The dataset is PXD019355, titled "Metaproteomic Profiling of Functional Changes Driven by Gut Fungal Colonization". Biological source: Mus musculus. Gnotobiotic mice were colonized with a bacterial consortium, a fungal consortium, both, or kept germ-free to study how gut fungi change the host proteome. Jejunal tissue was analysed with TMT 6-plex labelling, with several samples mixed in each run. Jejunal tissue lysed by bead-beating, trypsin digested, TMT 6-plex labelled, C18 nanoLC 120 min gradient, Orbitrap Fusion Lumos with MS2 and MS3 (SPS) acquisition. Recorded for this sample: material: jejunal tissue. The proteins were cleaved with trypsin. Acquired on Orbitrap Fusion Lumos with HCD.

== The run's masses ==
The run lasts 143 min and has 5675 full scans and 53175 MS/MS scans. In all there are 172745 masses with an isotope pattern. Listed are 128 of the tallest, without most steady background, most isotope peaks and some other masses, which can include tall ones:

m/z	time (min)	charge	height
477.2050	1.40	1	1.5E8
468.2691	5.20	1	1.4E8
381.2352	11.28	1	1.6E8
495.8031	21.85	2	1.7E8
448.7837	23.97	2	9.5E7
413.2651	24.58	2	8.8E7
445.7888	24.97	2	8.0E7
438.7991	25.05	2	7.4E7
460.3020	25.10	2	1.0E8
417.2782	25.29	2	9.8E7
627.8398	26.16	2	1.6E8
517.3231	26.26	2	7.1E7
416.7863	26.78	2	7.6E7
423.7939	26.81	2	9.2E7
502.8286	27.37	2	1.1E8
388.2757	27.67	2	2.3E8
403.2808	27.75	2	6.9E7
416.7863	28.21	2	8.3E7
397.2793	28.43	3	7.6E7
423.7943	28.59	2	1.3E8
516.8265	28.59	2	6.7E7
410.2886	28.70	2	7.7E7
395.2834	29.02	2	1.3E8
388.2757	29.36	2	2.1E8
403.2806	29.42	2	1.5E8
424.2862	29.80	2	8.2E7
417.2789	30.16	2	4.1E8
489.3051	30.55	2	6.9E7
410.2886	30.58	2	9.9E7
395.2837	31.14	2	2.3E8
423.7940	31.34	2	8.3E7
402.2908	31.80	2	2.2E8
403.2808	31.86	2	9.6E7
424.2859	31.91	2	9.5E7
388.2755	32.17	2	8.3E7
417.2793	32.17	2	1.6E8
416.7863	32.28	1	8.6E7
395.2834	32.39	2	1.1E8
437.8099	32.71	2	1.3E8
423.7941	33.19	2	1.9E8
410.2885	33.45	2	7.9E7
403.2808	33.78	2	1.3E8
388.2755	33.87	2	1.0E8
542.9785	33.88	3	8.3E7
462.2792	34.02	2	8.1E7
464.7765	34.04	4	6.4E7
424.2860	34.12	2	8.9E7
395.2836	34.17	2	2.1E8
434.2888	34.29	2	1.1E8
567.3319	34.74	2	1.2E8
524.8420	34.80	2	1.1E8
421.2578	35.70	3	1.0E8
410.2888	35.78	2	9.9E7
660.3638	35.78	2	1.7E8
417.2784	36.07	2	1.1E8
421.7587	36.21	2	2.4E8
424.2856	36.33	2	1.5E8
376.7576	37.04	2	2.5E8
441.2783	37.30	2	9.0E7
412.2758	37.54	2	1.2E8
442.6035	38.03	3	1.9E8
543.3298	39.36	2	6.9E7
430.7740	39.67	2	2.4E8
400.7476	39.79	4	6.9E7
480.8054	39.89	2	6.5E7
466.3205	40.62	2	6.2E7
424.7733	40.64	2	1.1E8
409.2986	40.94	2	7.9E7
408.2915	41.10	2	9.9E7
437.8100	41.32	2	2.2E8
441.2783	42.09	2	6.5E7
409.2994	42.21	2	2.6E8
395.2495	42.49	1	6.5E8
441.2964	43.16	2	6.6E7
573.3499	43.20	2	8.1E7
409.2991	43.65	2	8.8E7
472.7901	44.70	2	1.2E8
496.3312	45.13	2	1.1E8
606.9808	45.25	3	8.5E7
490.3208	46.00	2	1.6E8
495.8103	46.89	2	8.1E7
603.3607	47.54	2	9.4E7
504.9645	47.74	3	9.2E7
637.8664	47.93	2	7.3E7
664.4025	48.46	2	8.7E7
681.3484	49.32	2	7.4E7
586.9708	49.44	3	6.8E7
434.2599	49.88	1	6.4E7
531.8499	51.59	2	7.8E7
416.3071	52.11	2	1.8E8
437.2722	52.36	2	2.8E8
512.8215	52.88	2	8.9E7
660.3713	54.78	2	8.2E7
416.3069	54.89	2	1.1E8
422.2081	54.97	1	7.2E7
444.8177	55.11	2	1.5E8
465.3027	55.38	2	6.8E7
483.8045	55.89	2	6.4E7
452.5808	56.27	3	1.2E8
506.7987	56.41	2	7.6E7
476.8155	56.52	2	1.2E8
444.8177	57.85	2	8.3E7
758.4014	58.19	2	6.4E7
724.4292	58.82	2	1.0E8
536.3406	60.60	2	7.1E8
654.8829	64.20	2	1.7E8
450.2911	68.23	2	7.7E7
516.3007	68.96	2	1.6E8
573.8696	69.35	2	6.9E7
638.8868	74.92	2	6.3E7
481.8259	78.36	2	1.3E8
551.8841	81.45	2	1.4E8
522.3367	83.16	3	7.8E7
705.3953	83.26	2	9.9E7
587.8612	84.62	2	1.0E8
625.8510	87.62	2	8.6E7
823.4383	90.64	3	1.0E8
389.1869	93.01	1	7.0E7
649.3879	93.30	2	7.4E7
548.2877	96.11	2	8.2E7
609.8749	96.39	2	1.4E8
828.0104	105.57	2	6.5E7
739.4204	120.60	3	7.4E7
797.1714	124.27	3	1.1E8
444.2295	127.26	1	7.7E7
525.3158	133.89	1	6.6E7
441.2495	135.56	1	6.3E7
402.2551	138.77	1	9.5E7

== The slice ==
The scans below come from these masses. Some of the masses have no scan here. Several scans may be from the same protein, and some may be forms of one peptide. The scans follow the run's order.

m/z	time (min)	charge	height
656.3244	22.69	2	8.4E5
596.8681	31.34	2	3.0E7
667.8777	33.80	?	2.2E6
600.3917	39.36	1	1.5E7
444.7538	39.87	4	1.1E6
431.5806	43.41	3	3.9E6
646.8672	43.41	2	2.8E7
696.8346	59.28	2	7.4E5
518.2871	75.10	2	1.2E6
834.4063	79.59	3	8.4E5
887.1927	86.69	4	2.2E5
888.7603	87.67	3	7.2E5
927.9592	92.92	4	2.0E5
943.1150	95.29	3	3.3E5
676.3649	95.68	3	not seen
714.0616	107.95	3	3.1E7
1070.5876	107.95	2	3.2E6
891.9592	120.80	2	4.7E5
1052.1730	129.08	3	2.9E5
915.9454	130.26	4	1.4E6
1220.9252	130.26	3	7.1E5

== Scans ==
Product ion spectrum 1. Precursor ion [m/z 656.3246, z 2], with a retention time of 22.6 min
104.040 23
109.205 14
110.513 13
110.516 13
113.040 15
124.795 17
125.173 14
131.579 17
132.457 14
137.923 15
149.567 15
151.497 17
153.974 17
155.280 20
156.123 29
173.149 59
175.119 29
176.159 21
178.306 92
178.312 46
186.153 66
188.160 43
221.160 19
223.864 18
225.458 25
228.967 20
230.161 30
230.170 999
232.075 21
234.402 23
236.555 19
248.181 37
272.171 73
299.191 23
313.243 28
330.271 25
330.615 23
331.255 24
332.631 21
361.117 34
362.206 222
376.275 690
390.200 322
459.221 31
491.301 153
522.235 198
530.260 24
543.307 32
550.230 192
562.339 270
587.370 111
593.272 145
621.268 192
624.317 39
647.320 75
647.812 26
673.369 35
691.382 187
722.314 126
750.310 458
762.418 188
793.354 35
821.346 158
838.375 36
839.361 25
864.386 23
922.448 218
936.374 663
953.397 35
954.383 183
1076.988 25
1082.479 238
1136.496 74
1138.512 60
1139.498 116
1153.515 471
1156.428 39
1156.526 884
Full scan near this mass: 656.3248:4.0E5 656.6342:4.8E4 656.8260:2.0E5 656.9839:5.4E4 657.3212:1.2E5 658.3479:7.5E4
Identified fragments: 230.170: cleaved tag, 232.075: internal C[+57.0215]A, 361.117: internal C[+57.0215]AE, 362.206: a1, 376.275: y1, 390.200: b1, 491.301: y2, 522.235: a2, 550.230: b2, 562.339: y3, 593.272: a3, 621.268: b3, 647.320: prec-H2O++, 647.812: prec-NH3++, 673.369: y4-H2O, 691.382: y4, 722.314: a4, 750.310: b4, 762.418: y5, 793.354: a5, 821.346: b5, 922.448: y6, 936.374: b6
Potential peptides:
* [+229.1629]-C[+57.0215]C[+57.0215]AEADK[+229.1629], probability 99%
Source protein: Albumin (Alb, P07724)

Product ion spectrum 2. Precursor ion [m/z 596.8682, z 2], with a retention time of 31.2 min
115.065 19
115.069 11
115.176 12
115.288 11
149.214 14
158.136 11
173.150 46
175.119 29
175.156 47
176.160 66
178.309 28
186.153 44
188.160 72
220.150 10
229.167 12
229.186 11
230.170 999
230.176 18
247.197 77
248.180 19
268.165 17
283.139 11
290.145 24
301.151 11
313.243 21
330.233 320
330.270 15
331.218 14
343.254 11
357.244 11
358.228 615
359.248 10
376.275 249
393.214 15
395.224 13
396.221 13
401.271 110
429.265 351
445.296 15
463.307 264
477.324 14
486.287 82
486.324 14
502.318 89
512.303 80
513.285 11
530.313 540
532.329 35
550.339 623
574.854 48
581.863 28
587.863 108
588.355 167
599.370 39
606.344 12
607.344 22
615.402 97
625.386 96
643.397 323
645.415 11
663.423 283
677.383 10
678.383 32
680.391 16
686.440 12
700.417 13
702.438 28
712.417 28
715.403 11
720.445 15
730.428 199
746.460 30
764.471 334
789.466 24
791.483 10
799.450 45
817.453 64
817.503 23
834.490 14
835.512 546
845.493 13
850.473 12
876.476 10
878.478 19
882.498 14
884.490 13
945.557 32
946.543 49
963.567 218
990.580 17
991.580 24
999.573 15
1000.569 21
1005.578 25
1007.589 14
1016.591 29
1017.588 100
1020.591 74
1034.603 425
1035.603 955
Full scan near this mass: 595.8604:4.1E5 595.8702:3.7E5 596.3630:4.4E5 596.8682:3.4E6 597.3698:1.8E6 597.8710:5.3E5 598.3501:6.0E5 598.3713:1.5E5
Identified fragments: 230.170: cleaved tag, 330.233: a1, 358.228: b1, 359.248: y1-NH3, 376.275: y1, 401.271: a2, 429.265: b2, 445.296: y2-H2O, 463.307: y2, 502.318: a3, 512.303: b3-H2O, 513.285: b3-NH3, 530.313: b3, 532.329: y3-H2O, 550.339: y3, 587.863: prec-H2O++, 588.355: prec-NH3++, 615.402: a4, 625.386: b4-H2O, 643.397: b4, 645.415: y4-H2O, 663.423: y4, 702.438: a5, 712.417: b5-H2O, 730.428: b5, 746.460: y5-H2O, 764.471: y5, 799.450: b6-H2O, 817.503: y6-H2O, 835.512: y6
Potential peptides:
* [+229.1629]-QATISSK[+229.1629], probability 99%
Source protein: Albumin (Alb, P07724)

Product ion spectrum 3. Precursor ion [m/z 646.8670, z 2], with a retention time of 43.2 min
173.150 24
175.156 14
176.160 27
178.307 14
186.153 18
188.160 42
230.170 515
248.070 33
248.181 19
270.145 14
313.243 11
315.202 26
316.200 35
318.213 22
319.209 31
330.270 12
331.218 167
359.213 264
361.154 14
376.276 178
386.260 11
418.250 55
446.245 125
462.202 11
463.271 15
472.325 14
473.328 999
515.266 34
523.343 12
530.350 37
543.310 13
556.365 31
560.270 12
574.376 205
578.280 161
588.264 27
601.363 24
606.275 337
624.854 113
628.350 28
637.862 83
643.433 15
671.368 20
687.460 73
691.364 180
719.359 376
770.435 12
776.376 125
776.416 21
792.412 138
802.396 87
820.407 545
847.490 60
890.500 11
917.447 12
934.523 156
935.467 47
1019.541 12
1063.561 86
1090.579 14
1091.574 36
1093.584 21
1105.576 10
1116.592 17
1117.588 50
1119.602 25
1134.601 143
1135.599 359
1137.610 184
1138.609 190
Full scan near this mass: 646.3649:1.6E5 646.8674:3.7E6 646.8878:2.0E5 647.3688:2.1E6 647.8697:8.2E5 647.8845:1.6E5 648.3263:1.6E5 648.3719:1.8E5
Identified fragments: 230.170: cleaved tag, 248.070: internal SC[+57.0215], 331.218: a1, 359.213: b1, 361.154: internal SC[+57.0215]L, 376.276: y1, 418.250: a2, 446.245: b2, 462.202: internal SC[+57.0215]LT, 473.328: y2, 556.365: y3-H2O, 574.376: y3, 578.280: a3, 588.264: b3-H2O, 606.275: b3, 637.862: prec-H2O++, 687.460: y4, 691.364: a4, 719.359: b4, 792.412: a5, 802.396: b5-H2O, 820.407: b5, 847.490: y5, 934.523: y6
Potential peptides:
* [+229.1629]-ESC[+57.0215]LTPK[+229.1629], probability 99%
Source protein: Albumin (Alb, P07724)

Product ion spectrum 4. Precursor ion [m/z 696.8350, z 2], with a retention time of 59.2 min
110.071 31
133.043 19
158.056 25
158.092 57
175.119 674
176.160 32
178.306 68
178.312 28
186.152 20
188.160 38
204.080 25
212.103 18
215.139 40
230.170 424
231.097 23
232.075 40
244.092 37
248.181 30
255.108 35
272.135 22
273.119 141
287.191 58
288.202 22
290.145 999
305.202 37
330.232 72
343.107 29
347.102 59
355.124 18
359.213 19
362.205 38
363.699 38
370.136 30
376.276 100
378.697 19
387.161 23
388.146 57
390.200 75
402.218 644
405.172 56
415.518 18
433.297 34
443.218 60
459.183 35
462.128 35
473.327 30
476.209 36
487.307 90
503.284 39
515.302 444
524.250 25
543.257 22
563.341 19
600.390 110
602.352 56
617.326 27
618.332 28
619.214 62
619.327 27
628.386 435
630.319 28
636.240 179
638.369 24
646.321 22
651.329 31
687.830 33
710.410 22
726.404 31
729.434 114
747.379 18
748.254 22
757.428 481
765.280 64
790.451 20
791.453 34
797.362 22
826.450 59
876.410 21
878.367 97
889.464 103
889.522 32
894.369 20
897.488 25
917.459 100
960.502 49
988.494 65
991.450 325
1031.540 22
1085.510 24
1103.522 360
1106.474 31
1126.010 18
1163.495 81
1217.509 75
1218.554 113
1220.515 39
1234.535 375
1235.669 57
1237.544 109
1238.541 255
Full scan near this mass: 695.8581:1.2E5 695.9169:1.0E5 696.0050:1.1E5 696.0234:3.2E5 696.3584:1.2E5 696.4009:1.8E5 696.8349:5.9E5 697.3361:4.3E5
Identified fragments: 133.043: Imm-C(cam), 158.092: y1-NH3, 175.119: y1, 204.080: internal C[+57.0215]A-CO, 230.170: cleaved tag, 232.075: internal C[+57.0215]A, 272.135: y2-H2O, 273.119: y2-NH3, 287.191: b1, 290.145: y2, 347.102: internal C[+57.0215]AD, 387.161: y3-H2O, 388.146: y3-NH3, 402.218: b2, 405.172: y3, 459.183: y4-NH3, 462.128: internal C[+57.0215]ADD, 476.209: y4, 487.307: a3, 515.302: b3, 600.390: a4, 619.214: y5-NH3, 628.386: b4, 636.240: y5, 687.830: prec-H2O++, 729.434: a5, 748.254: y6-NH3, 757.428: b5, 765.280: y6, 878.367: y7, 889.464: a6, 917.459: b6, 960.502: a7, 988.494: b7, 991.450: y8, 1085.510: b8-H2O, 1103.522: b8, 1106.474: y9, 1218.554: b9
Potential peptides:
* [+229.1629]-GDLLEC[+57.0215]ADDR, probability 99%
Source protein: Albumin (Alb, P07724)

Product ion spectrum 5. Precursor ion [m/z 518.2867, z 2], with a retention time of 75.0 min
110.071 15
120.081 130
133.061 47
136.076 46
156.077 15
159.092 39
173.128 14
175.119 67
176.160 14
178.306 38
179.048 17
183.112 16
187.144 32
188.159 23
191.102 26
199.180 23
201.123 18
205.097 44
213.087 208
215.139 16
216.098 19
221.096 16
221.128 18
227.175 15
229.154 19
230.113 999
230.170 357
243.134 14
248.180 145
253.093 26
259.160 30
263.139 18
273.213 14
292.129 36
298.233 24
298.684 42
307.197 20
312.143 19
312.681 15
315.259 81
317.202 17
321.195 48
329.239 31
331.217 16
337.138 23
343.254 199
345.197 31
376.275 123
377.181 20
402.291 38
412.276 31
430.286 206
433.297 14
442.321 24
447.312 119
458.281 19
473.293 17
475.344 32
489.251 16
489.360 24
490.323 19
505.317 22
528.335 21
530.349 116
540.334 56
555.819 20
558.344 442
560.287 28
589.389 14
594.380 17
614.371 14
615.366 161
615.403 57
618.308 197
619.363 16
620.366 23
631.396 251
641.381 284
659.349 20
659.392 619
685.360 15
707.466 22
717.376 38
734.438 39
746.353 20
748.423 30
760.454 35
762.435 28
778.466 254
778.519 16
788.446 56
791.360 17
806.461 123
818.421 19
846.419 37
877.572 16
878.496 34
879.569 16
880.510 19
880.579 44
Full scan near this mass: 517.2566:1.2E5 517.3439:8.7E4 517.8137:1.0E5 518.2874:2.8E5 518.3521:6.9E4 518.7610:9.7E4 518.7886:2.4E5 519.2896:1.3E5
Identified fragments: 120.081: Imm-F, 133.061: y1, 213.087: y2-NH3, 216.098: internal SQ, 230.113: y2, 230.170: cleaved tag, 315.259: a1, 343.254: b1, 377.181: y3, 402.291: a2, 412.276: b2-H2O, 430.286: b2, 530.349: a3, 540.334: b3-H2O, 558.344: b3, 631.396: a4, 641.381: b4-H2O, 659.392: b4, 778.466: a5, 788.446: b5-H2O, 806.461: b5
Potential peptides:
* [+229.1629]-LSQTFPN, probability 98%
Source protein: Albumin (Alb, P07724)

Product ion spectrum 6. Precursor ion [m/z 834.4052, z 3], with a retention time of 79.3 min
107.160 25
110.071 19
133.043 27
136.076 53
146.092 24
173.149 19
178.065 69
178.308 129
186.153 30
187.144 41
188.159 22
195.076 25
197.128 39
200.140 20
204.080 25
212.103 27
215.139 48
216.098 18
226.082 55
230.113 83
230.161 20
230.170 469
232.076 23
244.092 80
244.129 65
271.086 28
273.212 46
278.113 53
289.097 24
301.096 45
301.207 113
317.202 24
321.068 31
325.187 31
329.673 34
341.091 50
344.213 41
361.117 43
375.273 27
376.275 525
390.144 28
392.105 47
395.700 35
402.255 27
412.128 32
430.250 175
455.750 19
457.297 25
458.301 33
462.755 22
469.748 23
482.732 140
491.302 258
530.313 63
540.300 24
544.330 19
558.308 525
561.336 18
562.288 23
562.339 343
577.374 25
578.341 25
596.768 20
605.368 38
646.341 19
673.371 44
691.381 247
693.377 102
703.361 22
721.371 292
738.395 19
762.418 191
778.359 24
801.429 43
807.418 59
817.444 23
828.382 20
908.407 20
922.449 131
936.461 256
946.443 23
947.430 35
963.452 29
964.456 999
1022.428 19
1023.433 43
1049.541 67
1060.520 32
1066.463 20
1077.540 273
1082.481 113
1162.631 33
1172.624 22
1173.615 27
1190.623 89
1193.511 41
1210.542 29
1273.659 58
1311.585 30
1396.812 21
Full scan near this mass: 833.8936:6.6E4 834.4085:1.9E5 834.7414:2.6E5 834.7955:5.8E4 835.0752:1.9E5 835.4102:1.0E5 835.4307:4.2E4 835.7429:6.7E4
Compared with scan 1, this peptide measures about 1189.56 Da heavier. Recurring here: that scan's y1, y2, y3, y4, y5 and y6.
Identified fragments: 133.043: Imm-C(cam), 136.076: Imm-Y, 187.144: internal LT-CO, 197.128: internal LT-H2O, 204.080: internal C[+57.0215]A-CO, 212.103: internal TQ-H2O, 215.139: internal LT, 216.098: internal NE-CO, 226.082: internal NE-H2O, 230.113: internal TQ, 230.170: cleaved tag, 232.076: internal C[+57.0215]A, 244.092: internal NE, 273.212: a1, 278.113: internal YN, 289.097: internal QC[+57.0215], 301.207: b1, 321.068: internal C[+57.0215]C[+57.0215], 361.117: internal C[+57.0215]AE, 376.275: y1, 390.144: internal TQC[+57.0215], 392.105: internal C[+57.0215]C[+57.0215]A, 402.255: a2, 430.250: b2, 491.302: y2, 530.313: a3, 540.300: b3-H2O, 544.330: y3-H2O, 558.308: b3, 562.339: y3, 596.768: y8-H2O++, 673.371: y4-H2O, 691.381: y4, 693.377: a4, 703.361: b4-H2O, 721.371: b4, 762.418: y5, 922.449: y6, 936.461: a6, 946.443: b6-H2O, 947.430: b6-NH3, 963.452: y14-H2O++, 964.456: b6, 1049.541: a7, 1060.520: b7-NH3, 1077.540: b7, 1082.481: y7, 1162.631: a8, 1172.624: b8-H2O, 1190.623: b8, 1193.511: y8-NH3, 1210.542: y8, 1273.659: b9-H2O, 1311.585: y9
Potential peptides:
* [+229.1629]-AEQYNEILTQC[+57.0215]C[+57.0215]AEADK[+229.1629], probability 99%
Source protein: Albumin (Alb, P07724)

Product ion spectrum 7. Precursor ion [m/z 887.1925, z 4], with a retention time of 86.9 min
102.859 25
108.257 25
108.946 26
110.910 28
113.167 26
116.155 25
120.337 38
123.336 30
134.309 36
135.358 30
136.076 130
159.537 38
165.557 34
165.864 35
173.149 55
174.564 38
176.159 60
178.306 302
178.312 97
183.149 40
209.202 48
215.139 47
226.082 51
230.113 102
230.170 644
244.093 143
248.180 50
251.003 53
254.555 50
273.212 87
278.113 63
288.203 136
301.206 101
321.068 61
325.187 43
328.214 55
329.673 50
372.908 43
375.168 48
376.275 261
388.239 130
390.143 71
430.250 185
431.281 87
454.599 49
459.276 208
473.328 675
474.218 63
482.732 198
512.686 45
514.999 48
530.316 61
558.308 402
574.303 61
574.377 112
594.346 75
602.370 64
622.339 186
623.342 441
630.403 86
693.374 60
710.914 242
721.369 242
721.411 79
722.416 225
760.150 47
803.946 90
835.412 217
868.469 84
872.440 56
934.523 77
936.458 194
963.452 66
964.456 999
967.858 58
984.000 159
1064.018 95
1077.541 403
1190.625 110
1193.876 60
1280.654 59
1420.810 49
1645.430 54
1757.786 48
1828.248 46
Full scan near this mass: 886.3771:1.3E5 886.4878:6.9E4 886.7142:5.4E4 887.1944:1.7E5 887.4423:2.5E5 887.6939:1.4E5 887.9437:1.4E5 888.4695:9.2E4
Relative to scan 6, this peptide measures about 1044.55 Da heavier. Shared peaks include scan 6's b1, b2, b3, b4, b6, b7, b8 and y1.
Identified fragments: 136.076: Imm-Y, 215.139: internal LT, 226.082: internal NE-H2O, 230.113: internal TQ, 230.170: cleaved tag, 244.093: internal NE, 273.212: a1, 278.113: internal YN, 301.206: b1, 321.068: internal C[+57.0215]C[+57.0215], 375.168: internal C[+57.0215]LT, 376.275: y1, 390.143: internal TQC[+57.0215], 430.250: b2, 473.328: y2, 530.316: a3, 558.308: b3, 574.377: y3, 693.374: a4, 710.914: y8++, 721.369: b4, 803.946: y10++, 835.412: b5, 868.469: y11++, 934.523: y6, 936.458: a6, 964.456: b6, 984.000: y13++, 1064.018: y14++, 1077.541: b7, 1190.625: b8, 1420.810: y8
Potential peptides:
* [+229.1629]-AEQYNEILTQC[+57.0215]C[+57.0215]AEADK[+229.1629]ESC[+57.0215]LTPK[+229.1629], probability 99%
Source protein: Albumin (Alb, P07724)

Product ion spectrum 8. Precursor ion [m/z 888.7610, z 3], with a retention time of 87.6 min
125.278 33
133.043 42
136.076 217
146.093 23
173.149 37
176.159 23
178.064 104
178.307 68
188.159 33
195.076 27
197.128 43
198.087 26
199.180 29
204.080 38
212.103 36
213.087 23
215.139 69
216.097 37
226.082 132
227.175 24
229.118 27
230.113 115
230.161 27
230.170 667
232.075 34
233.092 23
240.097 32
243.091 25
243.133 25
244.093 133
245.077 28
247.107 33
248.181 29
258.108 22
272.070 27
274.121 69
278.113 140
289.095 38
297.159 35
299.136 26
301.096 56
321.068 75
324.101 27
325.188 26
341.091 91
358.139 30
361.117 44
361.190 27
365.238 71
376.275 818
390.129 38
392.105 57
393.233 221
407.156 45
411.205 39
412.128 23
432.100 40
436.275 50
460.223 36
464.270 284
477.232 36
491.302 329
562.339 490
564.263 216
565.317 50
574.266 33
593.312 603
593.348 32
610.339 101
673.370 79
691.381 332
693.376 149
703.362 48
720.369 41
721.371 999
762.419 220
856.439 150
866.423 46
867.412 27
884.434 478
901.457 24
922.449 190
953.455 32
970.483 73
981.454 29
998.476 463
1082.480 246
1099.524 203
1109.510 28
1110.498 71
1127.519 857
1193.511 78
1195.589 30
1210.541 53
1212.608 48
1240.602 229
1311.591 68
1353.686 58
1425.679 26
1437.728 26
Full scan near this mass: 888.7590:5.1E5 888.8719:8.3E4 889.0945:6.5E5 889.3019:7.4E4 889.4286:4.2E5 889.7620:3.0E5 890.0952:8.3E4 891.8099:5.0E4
Relative to scan 6, this peptide measures about 163.07 Da heavier. The peaks in common include scan 6's y2, y3, y4, y5, y6, y7, y8 and y9. Moved by the same mass: that scan's b1 to 464.270 (b2 here), b2 to 593.312 (b3 here), b3 to 721.371 (b4 here), b4 to 884.434 (b5 here), b6 to 1127.519 (b7 here).
Identified fragments: 133.043: Imm-C(cam), 136.076: Imm-Y, 197.128: internal LT-H2O, 199.180: internal IL-CO, 204.080: internal C[+57.0215]A-CO, 212.103: internal TQ-H2O, 215.139: internal LT, 216.097: internal NE-CO, 226.082: internal NE-H2O, 227.175: internal IL, 230.113: internal TQ, 230.170: cleaved tag, 232.075: internal C[+57.0215]A, 240.097: internal EQ-H2O, 243.133: internal EI, 244.093: internal NE, 258.108: internal EQ, 278.113: internal YN, 289.095: internal QC[+57.0215], 321.068: internal C[+57.0215]C[+57.0215], 361.117: internal C[+57.0215]AE, 365.238: a1, 376.275: y1, 392.105: internal C[+57.0215]C[+57.0215]A, 393.233: b1, 407.156: internal YNE, 436.275: a2, 464.270: b2, 491.302: y2, 562.339: y3, 565.317: a3, 593.312: b3, 673.370: y4-H2O, 691.381: y4, 693.376: a4, 703.362: b4-H2O, 721.371: b4, 762.419: y5, 856.439: a5, 866.423: b5-H2O, 867.412: b5-NH3, 884.434: b5, 922.449: y6, 970.483: a6, 981.454: b6-NH3, 998.476: b6, 1082.480: y7, 1099.524: a7, 1109.510: b7-H2O, 1110.498: b7-NH3, 1127.519: b7, 1193.511: y8-NH3, 1210.541: y8, 1212.608: a8, 1240.602: b8, 1311.591: y9, 1353.686: b9
Potential peptides:
* [+229.1629]-YAEQYNEILTQC[+57.0215]C[+57.0215]AEADK[+229.1629], probability 99%
Source protein: Albumin (Alb, P07724)

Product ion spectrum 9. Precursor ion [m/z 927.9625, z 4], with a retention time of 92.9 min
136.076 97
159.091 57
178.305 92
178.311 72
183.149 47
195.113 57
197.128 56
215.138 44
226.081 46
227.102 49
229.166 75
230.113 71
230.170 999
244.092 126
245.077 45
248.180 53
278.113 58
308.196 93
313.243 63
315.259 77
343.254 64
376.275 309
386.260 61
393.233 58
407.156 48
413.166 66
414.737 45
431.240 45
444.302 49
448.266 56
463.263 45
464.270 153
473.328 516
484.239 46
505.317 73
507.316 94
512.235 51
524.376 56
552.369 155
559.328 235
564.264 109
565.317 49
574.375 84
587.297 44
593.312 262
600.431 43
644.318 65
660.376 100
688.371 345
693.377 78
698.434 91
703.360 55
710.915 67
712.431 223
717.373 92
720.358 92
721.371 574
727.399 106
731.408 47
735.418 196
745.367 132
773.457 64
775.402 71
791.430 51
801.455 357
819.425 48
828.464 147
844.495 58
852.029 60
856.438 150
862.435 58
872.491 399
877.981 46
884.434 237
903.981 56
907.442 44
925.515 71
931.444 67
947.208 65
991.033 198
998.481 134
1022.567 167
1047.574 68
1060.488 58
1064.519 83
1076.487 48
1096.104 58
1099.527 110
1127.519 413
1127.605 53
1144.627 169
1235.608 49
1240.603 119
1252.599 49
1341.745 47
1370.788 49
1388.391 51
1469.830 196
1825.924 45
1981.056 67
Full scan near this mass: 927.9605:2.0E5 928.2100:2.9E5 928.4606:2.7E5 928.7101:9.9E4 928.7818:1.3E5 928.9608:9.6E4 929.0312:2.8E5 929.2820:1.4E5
Compared with scan 7, the neutral mass is about 163.08 Da heavier. Recurring here: that scan's y1, y2, y3 and y8++. Shifted by that mass: that scan's b3 to 721.371 (b4 here), b4 to 884.434 (b5 here), b5 to 998.481 (b6 here), b6 to 1127.519 (b7 here), b7 to 1240.603 (b8 here).
Identified fragments: 136.076: Imm-Y, 230.170: cleaved tag, 376.275: y1, 393.233: b1, 407.156: internal YNE, 464.270: b2, 473.328: y2, 565.317: a3, 574.375: y3, 593.312: b3, 693.377: a4, 703.360: b4-H2O, 710.915: y8++, 721.371: b4, 856.438: a5, 884.434: b5, 903.981: y12++, 998.481: b6, 1099.527: a7, 1127.519: b7, 1240.603: b8
Potential peptides:
* [+229.1629]-YAEQYNEILTQC[+57.0215]C[+57.0215]AEADK[+229.1629]ESC[+57.0215]LTPK[+229.1629], probability 99%
Source protein: Albumin (Alb, P07724)

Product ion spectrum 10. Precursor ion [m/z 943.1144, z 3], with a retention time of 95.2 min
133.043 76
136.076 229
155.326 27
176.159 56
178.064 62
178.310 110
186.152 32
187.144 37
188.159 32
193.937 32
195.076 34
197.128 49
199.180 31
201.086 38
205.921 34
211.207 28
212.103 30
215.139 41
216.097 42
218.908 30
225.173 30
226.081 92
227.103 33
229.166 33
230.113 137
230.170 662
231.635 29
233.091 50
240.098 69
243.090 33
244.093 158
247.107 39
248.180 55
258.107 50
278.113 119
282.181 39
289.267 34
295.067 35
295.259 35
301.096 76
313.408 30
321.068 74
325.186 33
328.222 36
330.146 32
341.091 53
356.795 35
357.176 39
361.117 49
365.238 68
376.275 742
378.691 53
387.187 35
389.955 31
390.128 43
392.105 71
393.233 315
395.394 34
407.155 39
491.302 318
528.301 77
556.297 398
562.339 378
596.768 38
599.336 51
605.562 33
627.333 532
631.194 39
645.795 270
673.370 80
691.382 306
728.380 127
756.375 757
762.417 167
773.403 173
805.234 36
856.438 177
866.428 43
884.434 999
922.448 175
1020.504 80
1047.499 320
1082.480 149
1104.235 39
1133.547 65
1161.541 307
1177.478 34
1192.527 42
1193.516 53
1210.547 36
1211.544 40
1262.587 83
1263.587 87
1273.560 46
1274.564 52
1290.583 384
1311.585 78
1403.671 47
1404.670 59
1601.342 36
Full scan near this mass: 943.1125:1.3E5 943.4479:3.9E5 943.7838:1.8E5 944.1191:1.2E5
Relative to scan 8, this peptide measures about 163.06 Da heavier. Recurring here: that scan's y2, y3, y4, y5, y6, y7, y8 and y9. Shifted by that mass: that scan's b2 to 627.333 (b3 here), b3 to 756.375 (b4 here), b4 to 884.434 (b5 here), b5 to 1047.499 (b6 here), b6 to 1161.541 (b7 here).
Identified fragments: 133.043: Imm-C(cam), 136.076: Imm-Y, 187.144: internal LT-CO, 197.128: internal LT-H2O, 201.086: internal AE, 212.103: internal TQ-H2O, 215.139: internal LT, 216.097: internal NE-CO, 226.081: internal NE-H2O, 230.113: internal TQ, 230.170: cleaved tag, 240.098: internal EQ-H2O, 244.093: internal NE, 258.107: internal EQ, 278.113: internal YN, 321.068: internal C[+57.0215]C[+57.0215], 328.222: internal ILT, 357.176: internal NEI, 361.117: internal C[+57.0215]AE, 365.238: a1, 376.275: y1, 392.105: internal C[+57.0215]C[+57.0215]A, 393.233: b1, 407.155: internal YNE, 491.302: y2, 528.301: a2, 556.297: b2, 562.339: y3, 596.768: y8-H2O++, 599.336: a3, 627.333: b3, 673.370: y4-H2O, 691.382: y4, 728.380: a4, 756.375: b4, 762.417: y5, 856.438: a5, 866.428: b5-H2O, 884.434: b5, 922.448: y6, 1047.499: b6, 1082.480: y7, 1133.547: a7, 1161.541: b7, 1192.527: y8-H2O, 1193.516: y8-NH3, 1210.547: y8, 1211.544: y8 isotope, 1262.587: a8, 1263.587: a8 isotope, 1273.560: b8-NH3, 1274.564: b8-NH3 isotope, 1290.583: b8, 1311.585: y9, 1403.671: b9, 1404.670: b9 isotope
Potential peptides:
* [+229.1629]-YYAEQYNEILTQC[+57.0215]C[+57.0215]AEADK[+229.1629], probability 99%
Source protein: Albumin (Alb, P07724)

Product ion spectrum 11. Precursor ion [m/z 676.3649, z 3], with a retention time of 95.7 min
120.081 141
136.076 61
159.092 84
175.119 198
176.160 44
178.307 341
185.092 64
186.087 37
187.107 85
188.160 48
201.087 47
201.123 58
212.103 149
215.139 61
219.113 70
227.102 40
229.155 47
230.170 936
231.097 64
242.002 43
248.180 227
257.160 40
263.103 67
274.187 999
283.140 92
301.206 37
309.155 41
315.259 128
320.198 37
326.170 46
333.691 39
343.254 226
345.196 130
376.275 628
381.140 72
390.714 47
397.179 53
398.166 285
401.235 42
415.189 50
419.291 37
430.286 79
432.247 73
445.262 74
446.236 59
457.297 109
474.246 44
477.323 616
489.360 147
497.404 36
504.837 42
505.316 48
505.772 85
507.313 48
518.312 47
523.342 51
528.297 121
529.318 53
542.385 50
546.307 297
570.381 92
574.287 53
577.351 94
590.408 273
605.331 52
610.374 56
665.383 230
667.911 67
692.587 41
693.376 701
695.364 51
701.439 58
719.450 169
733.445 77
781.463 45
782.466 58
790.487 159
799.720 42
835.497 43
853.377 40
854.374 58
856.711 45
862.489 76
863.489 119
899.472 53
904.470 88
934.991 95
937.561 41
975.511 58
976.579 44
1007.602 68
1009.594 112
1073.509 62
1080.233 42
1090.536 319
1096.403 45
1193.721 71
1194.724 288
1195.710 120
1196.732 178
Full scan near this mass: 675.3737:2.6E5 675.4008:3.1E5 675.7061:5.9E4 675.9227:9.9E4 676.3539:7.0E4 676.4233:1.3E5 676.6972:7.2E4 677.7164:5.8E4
Identified fragments: 120.081: Imm-F, 230.170: cleaved tag, 283.140: internal PNA, 376.275: y1, 398.166: internal PNAD, 445.262: b2, 477.323: y2, 518.312: a3, 528.297: b3-H2O, 546.307: b3, 590.408: y3, 665.383: a4, 693.376: b4, 701.439: y4-H2O, 719.450: y4, 790.487: y5, 904.470: b6, 937.561: y6, 975.511: b7, 1073.509: b8-NH3, 1090.536: b8
Potential peptides:
* [+229.1629]-SQTFPNADFAEITK[+229.1629], probability 99%
Source protein: Albumin (Alb, P07724)

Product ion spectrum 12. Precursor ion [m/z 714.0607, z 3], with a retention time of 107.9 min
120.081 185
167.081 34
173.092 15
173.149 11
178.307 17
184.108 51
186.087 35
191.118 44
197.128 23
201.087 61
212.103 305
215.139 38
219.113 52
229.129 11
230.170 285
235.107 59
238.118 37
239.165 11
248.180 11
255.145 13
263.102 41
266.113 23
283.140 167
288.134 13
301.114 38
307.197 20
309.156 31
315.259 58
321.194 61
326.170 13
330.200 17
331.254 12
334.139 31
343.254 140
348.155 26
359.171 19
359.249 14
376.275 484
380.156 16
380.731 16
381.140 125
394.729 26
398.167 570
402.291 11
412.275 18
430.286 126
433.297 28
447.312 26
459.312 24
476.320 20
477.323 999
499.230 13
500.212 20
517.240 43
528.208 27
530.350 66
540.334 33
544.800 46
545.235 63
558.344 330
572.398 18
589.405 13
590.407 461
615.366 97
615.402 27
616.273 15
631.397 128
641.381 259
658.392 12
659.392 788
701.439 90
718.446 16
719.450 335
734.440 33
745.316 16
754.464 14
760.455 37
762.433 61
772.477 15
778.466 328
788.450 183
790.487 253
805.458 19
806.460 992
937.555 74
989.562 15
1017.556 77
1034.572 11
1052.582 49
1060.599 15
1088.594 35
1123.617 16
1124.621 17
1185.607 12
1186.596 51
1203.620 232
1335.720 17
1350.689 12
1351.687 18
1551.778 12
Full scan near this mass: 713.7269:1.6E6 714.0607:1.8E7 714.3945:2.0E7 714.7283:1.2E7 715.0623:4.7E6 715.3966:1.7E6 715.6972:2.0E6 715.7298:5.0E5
Relative to scan 11, this peptide measures about 113.09 Da heavier. Recurring here: that scan's y1, y2, y3, y4, y5 and y6. Moved by the same mass: scan 11's b2 to 558.344 (b3 here), b3 to 659.392 (b4 here), b4 to 806.460 (b5 here), b6 to 1017.556 (b7 here), b7 to 1088.594 (b8 here).
Identified fragments: 120.081: Imm-F, 173.092: internal AE-CO, 184.108: internal PN-CO, 186.087: internal NA, 191.118: internal FA-CO, 197.128: internal IT-H2O, 201.087: internal AE, 212.103: internal PN, 215.139: internal IT, 219.113: internal FA, 230.170: cleaved tag, 235.107: internal DF-CO, 239.165: y2++, 263.102: internal DF, 283.140: internal PNA, 301.114: internal NAD, 315.259: a1, 334.139: internal ADF, 343.254: b1, 348.155: internal FAE, 359.171: internal FPN, 359.249: y1-NH3, 376.275: y1, 398.167: internal PNAD, 402.291: a2, 412.275: b2-H2O, 430.286: b2, 459.312: y2-H2O, 477.323: y2, 530.350: a3, 540.334: b3-H2O, 545.235: internal PNADF, 558.344: b3, 572.398: y3-H2O, 590.407: y3, 616.273: internal PNADFA, 631.397: a4, 641.381: b4-H2O, 659.392: b4, 701.439: y4-H2O, 719.450: y4, 772.477: y5-H2O, 778.466: a5, 788.450: b5-H2O, 790.487: y5, 806.460: b5, 937.555: y6, 989.562: a7, 1017.556: b7, 1034.572: y7-H2O, 1052.582: y7, 1060.599: a8, 1088.594: b8, 1123.617: y8, 1124.621: y8 isotope, 1185.607: b9-H2O, 1186.596: b9-NH3, 1203.620: b9, 1350.689: b10, 1351.687: b10 isotope
Potential peptides:
* [+229.1629]-LSQTFPNADFAEITK[+229.1629], probability 99%
Source protein: Albumin (Alb, P07724)

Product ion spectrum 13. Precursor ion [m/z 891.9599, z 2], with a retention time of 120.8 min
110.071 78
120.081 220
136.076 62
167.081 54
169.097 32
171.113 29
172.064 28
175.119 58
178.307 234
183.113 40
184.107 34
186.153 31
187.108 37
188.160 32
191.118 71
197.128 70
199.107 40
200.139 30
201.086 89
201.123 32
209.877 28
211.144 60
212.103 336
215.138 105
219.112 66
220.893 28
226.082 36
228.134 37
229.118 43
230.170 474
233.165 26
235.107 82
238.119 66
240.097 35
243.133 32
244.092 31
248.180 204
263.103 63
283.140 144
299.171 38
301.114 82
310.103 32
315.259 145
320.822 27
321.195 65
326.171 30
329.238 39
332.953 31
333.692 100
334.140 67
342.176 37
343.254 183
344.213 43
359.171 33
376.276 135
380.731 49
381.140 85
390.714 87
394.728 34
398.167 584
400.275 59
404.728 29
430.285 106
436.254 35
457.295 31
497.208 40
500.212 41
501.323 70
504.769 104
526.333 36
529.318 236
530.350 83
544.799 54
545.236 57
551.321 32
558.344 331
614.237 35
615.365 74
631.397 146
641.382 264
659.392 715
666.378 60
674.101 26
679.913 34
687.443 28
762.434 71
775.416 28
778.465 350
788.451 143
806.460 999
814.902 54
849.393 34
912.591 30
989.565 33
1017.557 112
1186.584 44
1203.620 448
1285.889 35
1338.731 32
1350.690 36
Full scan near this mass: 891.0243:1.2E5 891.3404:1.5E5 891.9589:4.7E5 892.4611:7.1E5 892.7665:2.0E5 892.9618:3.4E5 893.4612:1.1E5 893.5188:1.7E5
Relative to scan 12, this peptide measures about 357.26 Da lighter. Recurring here: that scan's b1, b2, b3, b4, b5, b7, b9 and b10.
Identified fragments: 120.081: Imm-F, 215.138: y2-H2O, 230.170: cleaved tag, 283.140: internal PNA, 301.114: internal NAD, 315.259: a1, 334.140: internal ADF, 343.254: b1, 359.171: internal FPN, 398.167: internal PNAD, 430.285: b2, 530.350: a3, 545.236: internal PNADF, 558.344: b3, 631.397: a4, 641.382: b4-H2O, 659.392: b4, 778.465: a5, 788.451: b5-H2O, 806.460: b5, 989.565: a7, 1017.557: b7, 1186.584: b9-NH3, 1203.620: b9, 1350.690: b10
Potential peptides:
* [+229.1629]-LSQTFPNADFAEIT, probability 99%
Source protein: Albumin (Alb, P07724)

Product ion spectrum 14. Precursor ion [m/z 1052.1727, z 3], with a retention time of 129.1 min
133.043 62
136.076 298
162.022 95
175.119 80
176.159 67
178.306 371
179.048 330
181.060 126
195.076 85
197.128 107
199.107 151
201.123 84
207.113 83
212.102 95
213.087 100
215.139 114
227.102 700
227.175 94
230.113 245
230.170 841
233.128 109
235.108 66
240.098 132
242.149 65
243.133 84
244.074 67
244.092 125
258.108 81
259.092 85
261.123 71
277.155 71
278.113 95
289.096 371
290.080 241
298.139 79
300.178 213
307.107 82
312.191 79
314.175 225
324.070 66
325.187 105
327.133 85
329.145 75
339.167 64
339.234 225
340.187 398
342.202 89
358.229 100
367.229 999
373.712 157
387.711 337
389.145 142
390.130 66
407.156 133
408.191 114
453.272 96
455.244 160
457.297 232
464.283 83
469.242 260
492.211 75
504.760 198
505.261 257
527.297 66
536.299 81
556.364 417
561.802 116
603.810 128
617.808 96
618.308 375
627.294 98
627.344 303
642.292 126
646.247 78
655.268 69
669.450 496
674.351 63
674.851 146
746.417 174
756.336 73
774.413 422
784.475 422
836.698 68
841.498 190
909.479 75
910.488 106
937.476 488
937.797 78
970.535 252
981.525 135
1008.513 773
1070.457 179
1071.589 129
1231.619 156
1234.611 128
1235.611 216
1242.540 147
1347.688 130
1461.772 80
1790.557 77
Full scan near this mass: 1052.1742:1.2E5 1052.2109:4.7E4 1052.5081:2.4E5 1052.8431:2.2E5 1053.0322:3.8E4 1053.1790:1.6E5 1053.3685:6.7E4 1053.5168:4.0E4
Identified fragments: 133.043: Imm-C(cam), 136.076: Imm-Y, 179.048: y1, 230.170: cleaved tag, 289.096: y2-H2O, 290.080: y2-NH3, 298.139: internal APE, 307.107: y2, 314.175: b3++, 329.145: internal AEQ, 339.234: a1, 340.187: internal PEL, 367.229: b1, 387.711: b4++, 389.145: internal YNE-H2O, 407.156: internal YNE, 408.191: internal PYF, 453.272: internal PELL, 464.283: b2, 469.242: b5++, 492.211: internal YAEQ, 504.760: b6++, 617.808: b8++, 627.344: b3, 642.292: internal PYFYA, 674.351: b9++, 746.417: a4, 774.413: b4, 909.479: a5, 937.476: b5, 1008.513: b6, 1234.611: b8, 1347.688: b9
Potential peptides:
* [+229.1629]-HPYFYAPELLYYAEQYNEILTQC[+57.0215], probability 90%
Source protein: Albumin (Alb, P07724)

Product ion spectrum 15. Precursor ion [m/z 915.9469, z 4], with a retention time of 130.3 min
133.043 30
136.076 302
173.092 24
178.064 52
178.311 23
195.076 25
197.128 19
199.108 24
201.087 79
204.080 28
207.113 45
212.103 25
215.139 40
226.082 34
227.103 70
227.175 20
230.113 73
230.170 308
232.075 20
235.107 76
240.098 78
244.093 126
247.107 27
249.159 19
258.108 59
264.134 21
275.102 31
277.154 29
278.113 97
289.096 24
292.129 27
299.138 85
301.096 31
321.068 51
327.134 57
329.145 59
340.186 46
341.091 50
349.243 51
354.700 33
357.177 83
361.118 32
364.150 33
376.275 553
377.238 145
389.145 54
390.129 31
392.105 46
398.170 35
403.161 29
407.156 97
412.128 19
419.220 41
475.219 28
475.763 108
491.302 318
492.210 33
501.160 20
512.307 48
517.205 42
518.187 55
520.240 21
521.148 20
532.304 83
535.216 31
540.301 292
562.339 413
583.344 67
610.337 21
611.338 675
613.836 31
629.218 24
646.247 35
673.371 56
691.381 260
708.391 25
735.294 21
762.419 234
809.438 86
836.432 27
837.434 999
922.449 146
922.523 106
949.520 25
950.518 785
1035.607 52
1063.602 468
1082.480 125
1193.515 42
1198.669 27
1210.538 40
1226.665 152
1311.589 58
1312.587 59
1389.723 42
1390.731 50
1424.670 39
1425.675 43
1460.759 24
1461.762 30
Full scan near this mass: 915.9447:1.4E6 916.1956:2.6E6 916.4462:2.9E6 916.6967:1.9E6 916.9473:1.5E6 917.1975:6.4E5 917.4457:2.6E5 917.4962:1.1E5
Relative to scan 10, the neutral mass is about 833.44 Da heavier. Shared peaks include that scan's y2, y3, y4, y5, y6, y7, y8 and y9. Shifted by that mass: scan 10's b1 to 1226.665 (b8 here), b2 to 1389.723 (b9 here), b3 to 1460.759 (b10 here).
Identified fragments: 133.043: Imm-C(cam), 136.076: Imm-Y, 173.092: internal AE-CO, 197.128: internal LT-H2O, 199.108: internal PE-CO, 201.087: internal AE, 204.080: internal C[+57.0215]A-CO, 207.113: internal YA-CO, 212.103: internal TQ-H2O, 215.139: internal LT, 226.082: internal NE-H2O, 227.103: internal PE, 227.175: internal LL, 230.113: internal TQ, 230.170: cleaved tag, 232.075: internal C[+57.0215]A, 235.107: internal YA, 240.098: internal EQ-H2O, 244.093: internal NE, 249.159: internal LY-CO, 258.108: internal EQ, 264.134: internal QY-CO, 277.154: internal LY, 278.113: internal YN, 289.096: internal QC[+57.0215], 292.129: internal QY, 299.138: internal YY-CO, 321.068: internal C[+57.0215]C[+57.0215], 327.134: internal YY, 329.145: internal AEQ, 340.186: internal PEL, 349.243: a1, 357.177: internal NEI, 361.118: internal C[+57.0215]AE, 364.150: internal YAE, 376.275: y1, 377.238: b1, 389.145: internal YNE-H2O, 392.105: internal C[+57.0215]C[+57.0215]A, 398.170: internal YYA, 407.156: internal YNE, 491.302: y2, 492.210: internal YAEQ, 512.307: a2, 520.240: internal YNEI, 521.148: internal C[+57.0215]C[+57.0215]AE, 535.216: internal EQYN, 540.301: b2, 562.339: y3, 583.344: a3, 611.338: b3, 673.371: y4-H2O, 691.381: y4, 708.391: b4, 762.419: y5, 809.438: a5, 837.434: b5, 922.449: y6, 922.523: a6, 950.518: b6, 1035.607: a7, 1063.602: b7, 1082.480: y7, 1193.515: y8-NH3, 1198.669: a8, 1210.538: y8, 1226.665: b8, 1311.589: y9, 1312.587: y9 isotope, 1389.723: b9, 1390.731: b9 isotope, 1424.670: y10, 1425.675: y10 isotope, 1460.759: b10, 1461.762: b10 isotope
Potential peptides:
* [+229.1629]-FYAPELLYYAEQYNEILTQC[+57.0215]C[+57.0215]AEADK[+229.1629], probability 99%
Source protein: Albumin (Alb, P07724)

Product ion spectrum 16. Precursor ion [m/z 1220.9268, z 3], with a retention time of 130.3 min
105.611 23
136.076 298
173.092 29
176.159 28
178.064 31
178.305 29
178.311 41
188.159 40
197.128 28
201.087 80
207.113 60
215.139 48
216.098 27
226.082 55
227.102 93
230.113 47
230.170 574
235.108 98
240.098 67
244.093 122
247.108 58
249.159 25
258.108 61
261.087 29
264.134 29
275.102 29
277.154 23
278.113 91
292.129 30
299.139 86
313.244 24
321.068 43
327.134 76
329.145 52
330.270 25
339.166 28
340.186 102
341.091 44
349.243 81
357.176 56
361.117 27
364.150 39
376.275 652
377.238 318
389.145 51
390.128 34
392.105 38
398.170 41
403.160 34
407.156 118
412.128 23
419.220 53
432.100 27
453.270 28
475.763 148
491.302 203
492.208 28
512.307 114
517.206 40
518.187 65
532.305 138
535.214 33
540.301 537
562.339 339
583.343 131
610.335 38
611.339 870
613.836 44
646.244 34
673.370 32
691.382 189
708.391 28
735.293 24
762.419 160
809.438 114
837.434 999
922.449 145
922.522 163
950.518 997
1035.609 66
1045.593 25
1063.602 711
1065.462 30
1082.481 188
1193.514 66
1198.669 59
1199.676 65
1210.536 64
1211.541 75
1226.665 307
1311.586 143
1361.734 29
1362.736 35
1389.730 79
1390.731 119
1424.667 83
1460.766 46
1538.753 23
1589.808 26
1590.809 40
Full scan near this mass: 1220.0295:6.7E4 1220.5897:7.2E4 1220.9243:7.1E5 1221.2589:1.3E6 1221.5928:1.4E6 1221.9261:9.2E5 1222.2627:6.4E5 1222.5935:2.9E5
The same neutral mass as scan 15, in a different charge state and at about the same time. The peaks in common include that scan's y3, y4, y5, y6, y7, y8, y9 and y10.
Identified fragments: 136.076: Imm-Y, 173.092: internal AE-CO, 197.128: internal LT-H2O, 201.087: internal AE, 207.113: internal YA-CO, 215.139: internal LT, 216.098: internal NE-CO, 226.082: internal NE-H2O, 227.102: internal PE, 230.113: internal TQ, 230.170: cleaved tag, 235.108: internal YA, 240.098: internal EQ-H2O, 244.093: internal NE, 249.159: internal LY-CO, 258.108: internal EQ, 264.134: internal QY-CO, 277.154: internal LY, 278.113: internal YN, 292.129: internal QY, 299.139: internal YY-CO, 321.068: internal C[+57.0215]C[+57.0215], 327.134: internal YY, 329.145: internal AEQ, 339.166: internal NEI-H2O, 340.186: internal PEL, 349.243: a1, 357.176: internal NEI, 361.117: internal C[+57.0215]AE, 364.150: internal YAE, 376.275: y1, 377.238: b1, 389.145: internal YNE-H2O, 392.105: internal C[+57.0215]C[+57.0215]A, 398.170: internal YYA, 407.156: internal YNE, 453.270: internal PELL, 491.302: y2, 492.208: internal YAEQ, 512.307: a2, 535.214: internal EQYN, 540.301: b2, 562.339: y3, 583.343: a3, 611.339: b3, 673.370: y4-H2O, 691.382: y4, 708.391: b4, 762.419: y5, 809.438: a5, 837.434: b5, 922.449: y6, 922.522: a6, 950.518: b6, 1035.609: a7, 1045.593: b7-H2O, 1063.602: b7, 1065.462: y7-NH3, 1082.481: y7, 1193.514: y8-NH3, 1198.669: a8, 1199.676: a8 isotope, 1210.536: y8, 1211.541: y8 isotope, 1226.665: b8, 1311.586: y9, 1361.734: a9, 1362.736: a9 isotope, 1389.730: b9, 1390.731: b9 isotope, 1424.667: y10, 1460.766: b10, 1589.808: b11, 1590.809: b11 isotope
Potential peptides:
* [+229.1629]-FYAPELLYYAEQYNEILTQC[+57.0215]C[+57.0215]AEADK[+229.1629], probability 99%
Source protein: Albumin (Alb, P07724)

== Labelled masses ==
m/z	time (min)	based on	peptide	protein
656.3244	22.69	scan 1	[+229.1629]-C[+57.0215]C[+57.0215]AEADK[+229.1629]	Alb
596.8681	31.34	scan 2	[+229.1629]-QATISSK[+229.1629]	Alb
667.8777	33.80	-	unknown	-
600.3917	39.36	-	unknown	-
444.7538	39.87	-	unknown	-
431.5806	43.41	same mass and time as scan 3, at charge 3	[+229.1629]-ESC[+57.0215]LTPK[+229.1629]	Alb
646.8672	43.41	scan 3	[+229.1629]-ESC[+57.0215]LTPK[+229.1629]	Alb
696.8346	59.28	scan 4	[+229.1629]-GDLLEC[+57.0215]ADDR	Alb
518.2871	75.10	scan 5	[+229.1629]-LSQTFPN	Alb
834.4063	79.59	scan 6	[+229.1629]-AEQYNEILTQC[+57.0215]C[+57.0215]AEADK[+229.1629]	Alb
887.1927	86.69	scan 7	[+229.1629]-AEQYNEILTQC[+57.0215]C[+57.0215]AEADK[+229.1629]ESC[+57.0215]LTPK[+229.1629]	Alb
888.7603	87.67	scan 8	[+229.1629]-YAEQYNEILTQC[+57.0215]C[+57.0215]AEADK[+229.1629]	Alb
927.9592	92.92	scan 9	[+229.1629]-YAEQYNEILTQC[+57.0215]C[+57.0215]AEADK[+229.1629]ESC[+57.0215]LTPK[+229.1629]	Alb
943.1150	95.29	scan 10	[+229.1629]-YYAEQYNEILTQC[+57.0215]C[+57.0215]AEADK[+229.1629]	Alb
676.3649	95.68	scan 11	[+229.1629]-SQTFPNADFAEITK[+229.1629]	Alb
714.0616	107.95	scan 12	[+229.1629]-LSQTFPNADFAEITK[+229.1629]	Alb
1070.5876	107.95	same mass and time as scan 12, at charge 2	[+229.1629]-LSQTFPNADFAEITK[+229.1629]	Alb
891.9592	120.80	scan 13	[+229.1629]-LSQTFPNADFAEIT	Alb
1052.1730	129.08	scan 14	[+229.1629]-HPYFYAPELLYYAEQYNEILTQC[+57.0215]	Alb
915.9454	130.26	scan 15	[+229.1629]-FYAPELLYYAEQYNEILTQC[+57.0215]C[+57.0215]AEADK[+229.1629]	Alb
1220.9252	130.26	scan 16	[+229.1629]-FYAPELLYYAEQYNEILTQC[+57.0215]C[+57.0215]AEADK[+229.1629]	Alb

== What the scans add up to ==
- Scans 1, 2, 3, 4, 5, 6, 7, 8, 9, 10, 11, 12, 13, 14, 15 and 16: 15 peptides of Albumin (Alb, P07724). These scans cover residues 170-205, 243-257, 272-281 and 292-298 of its 608 residues.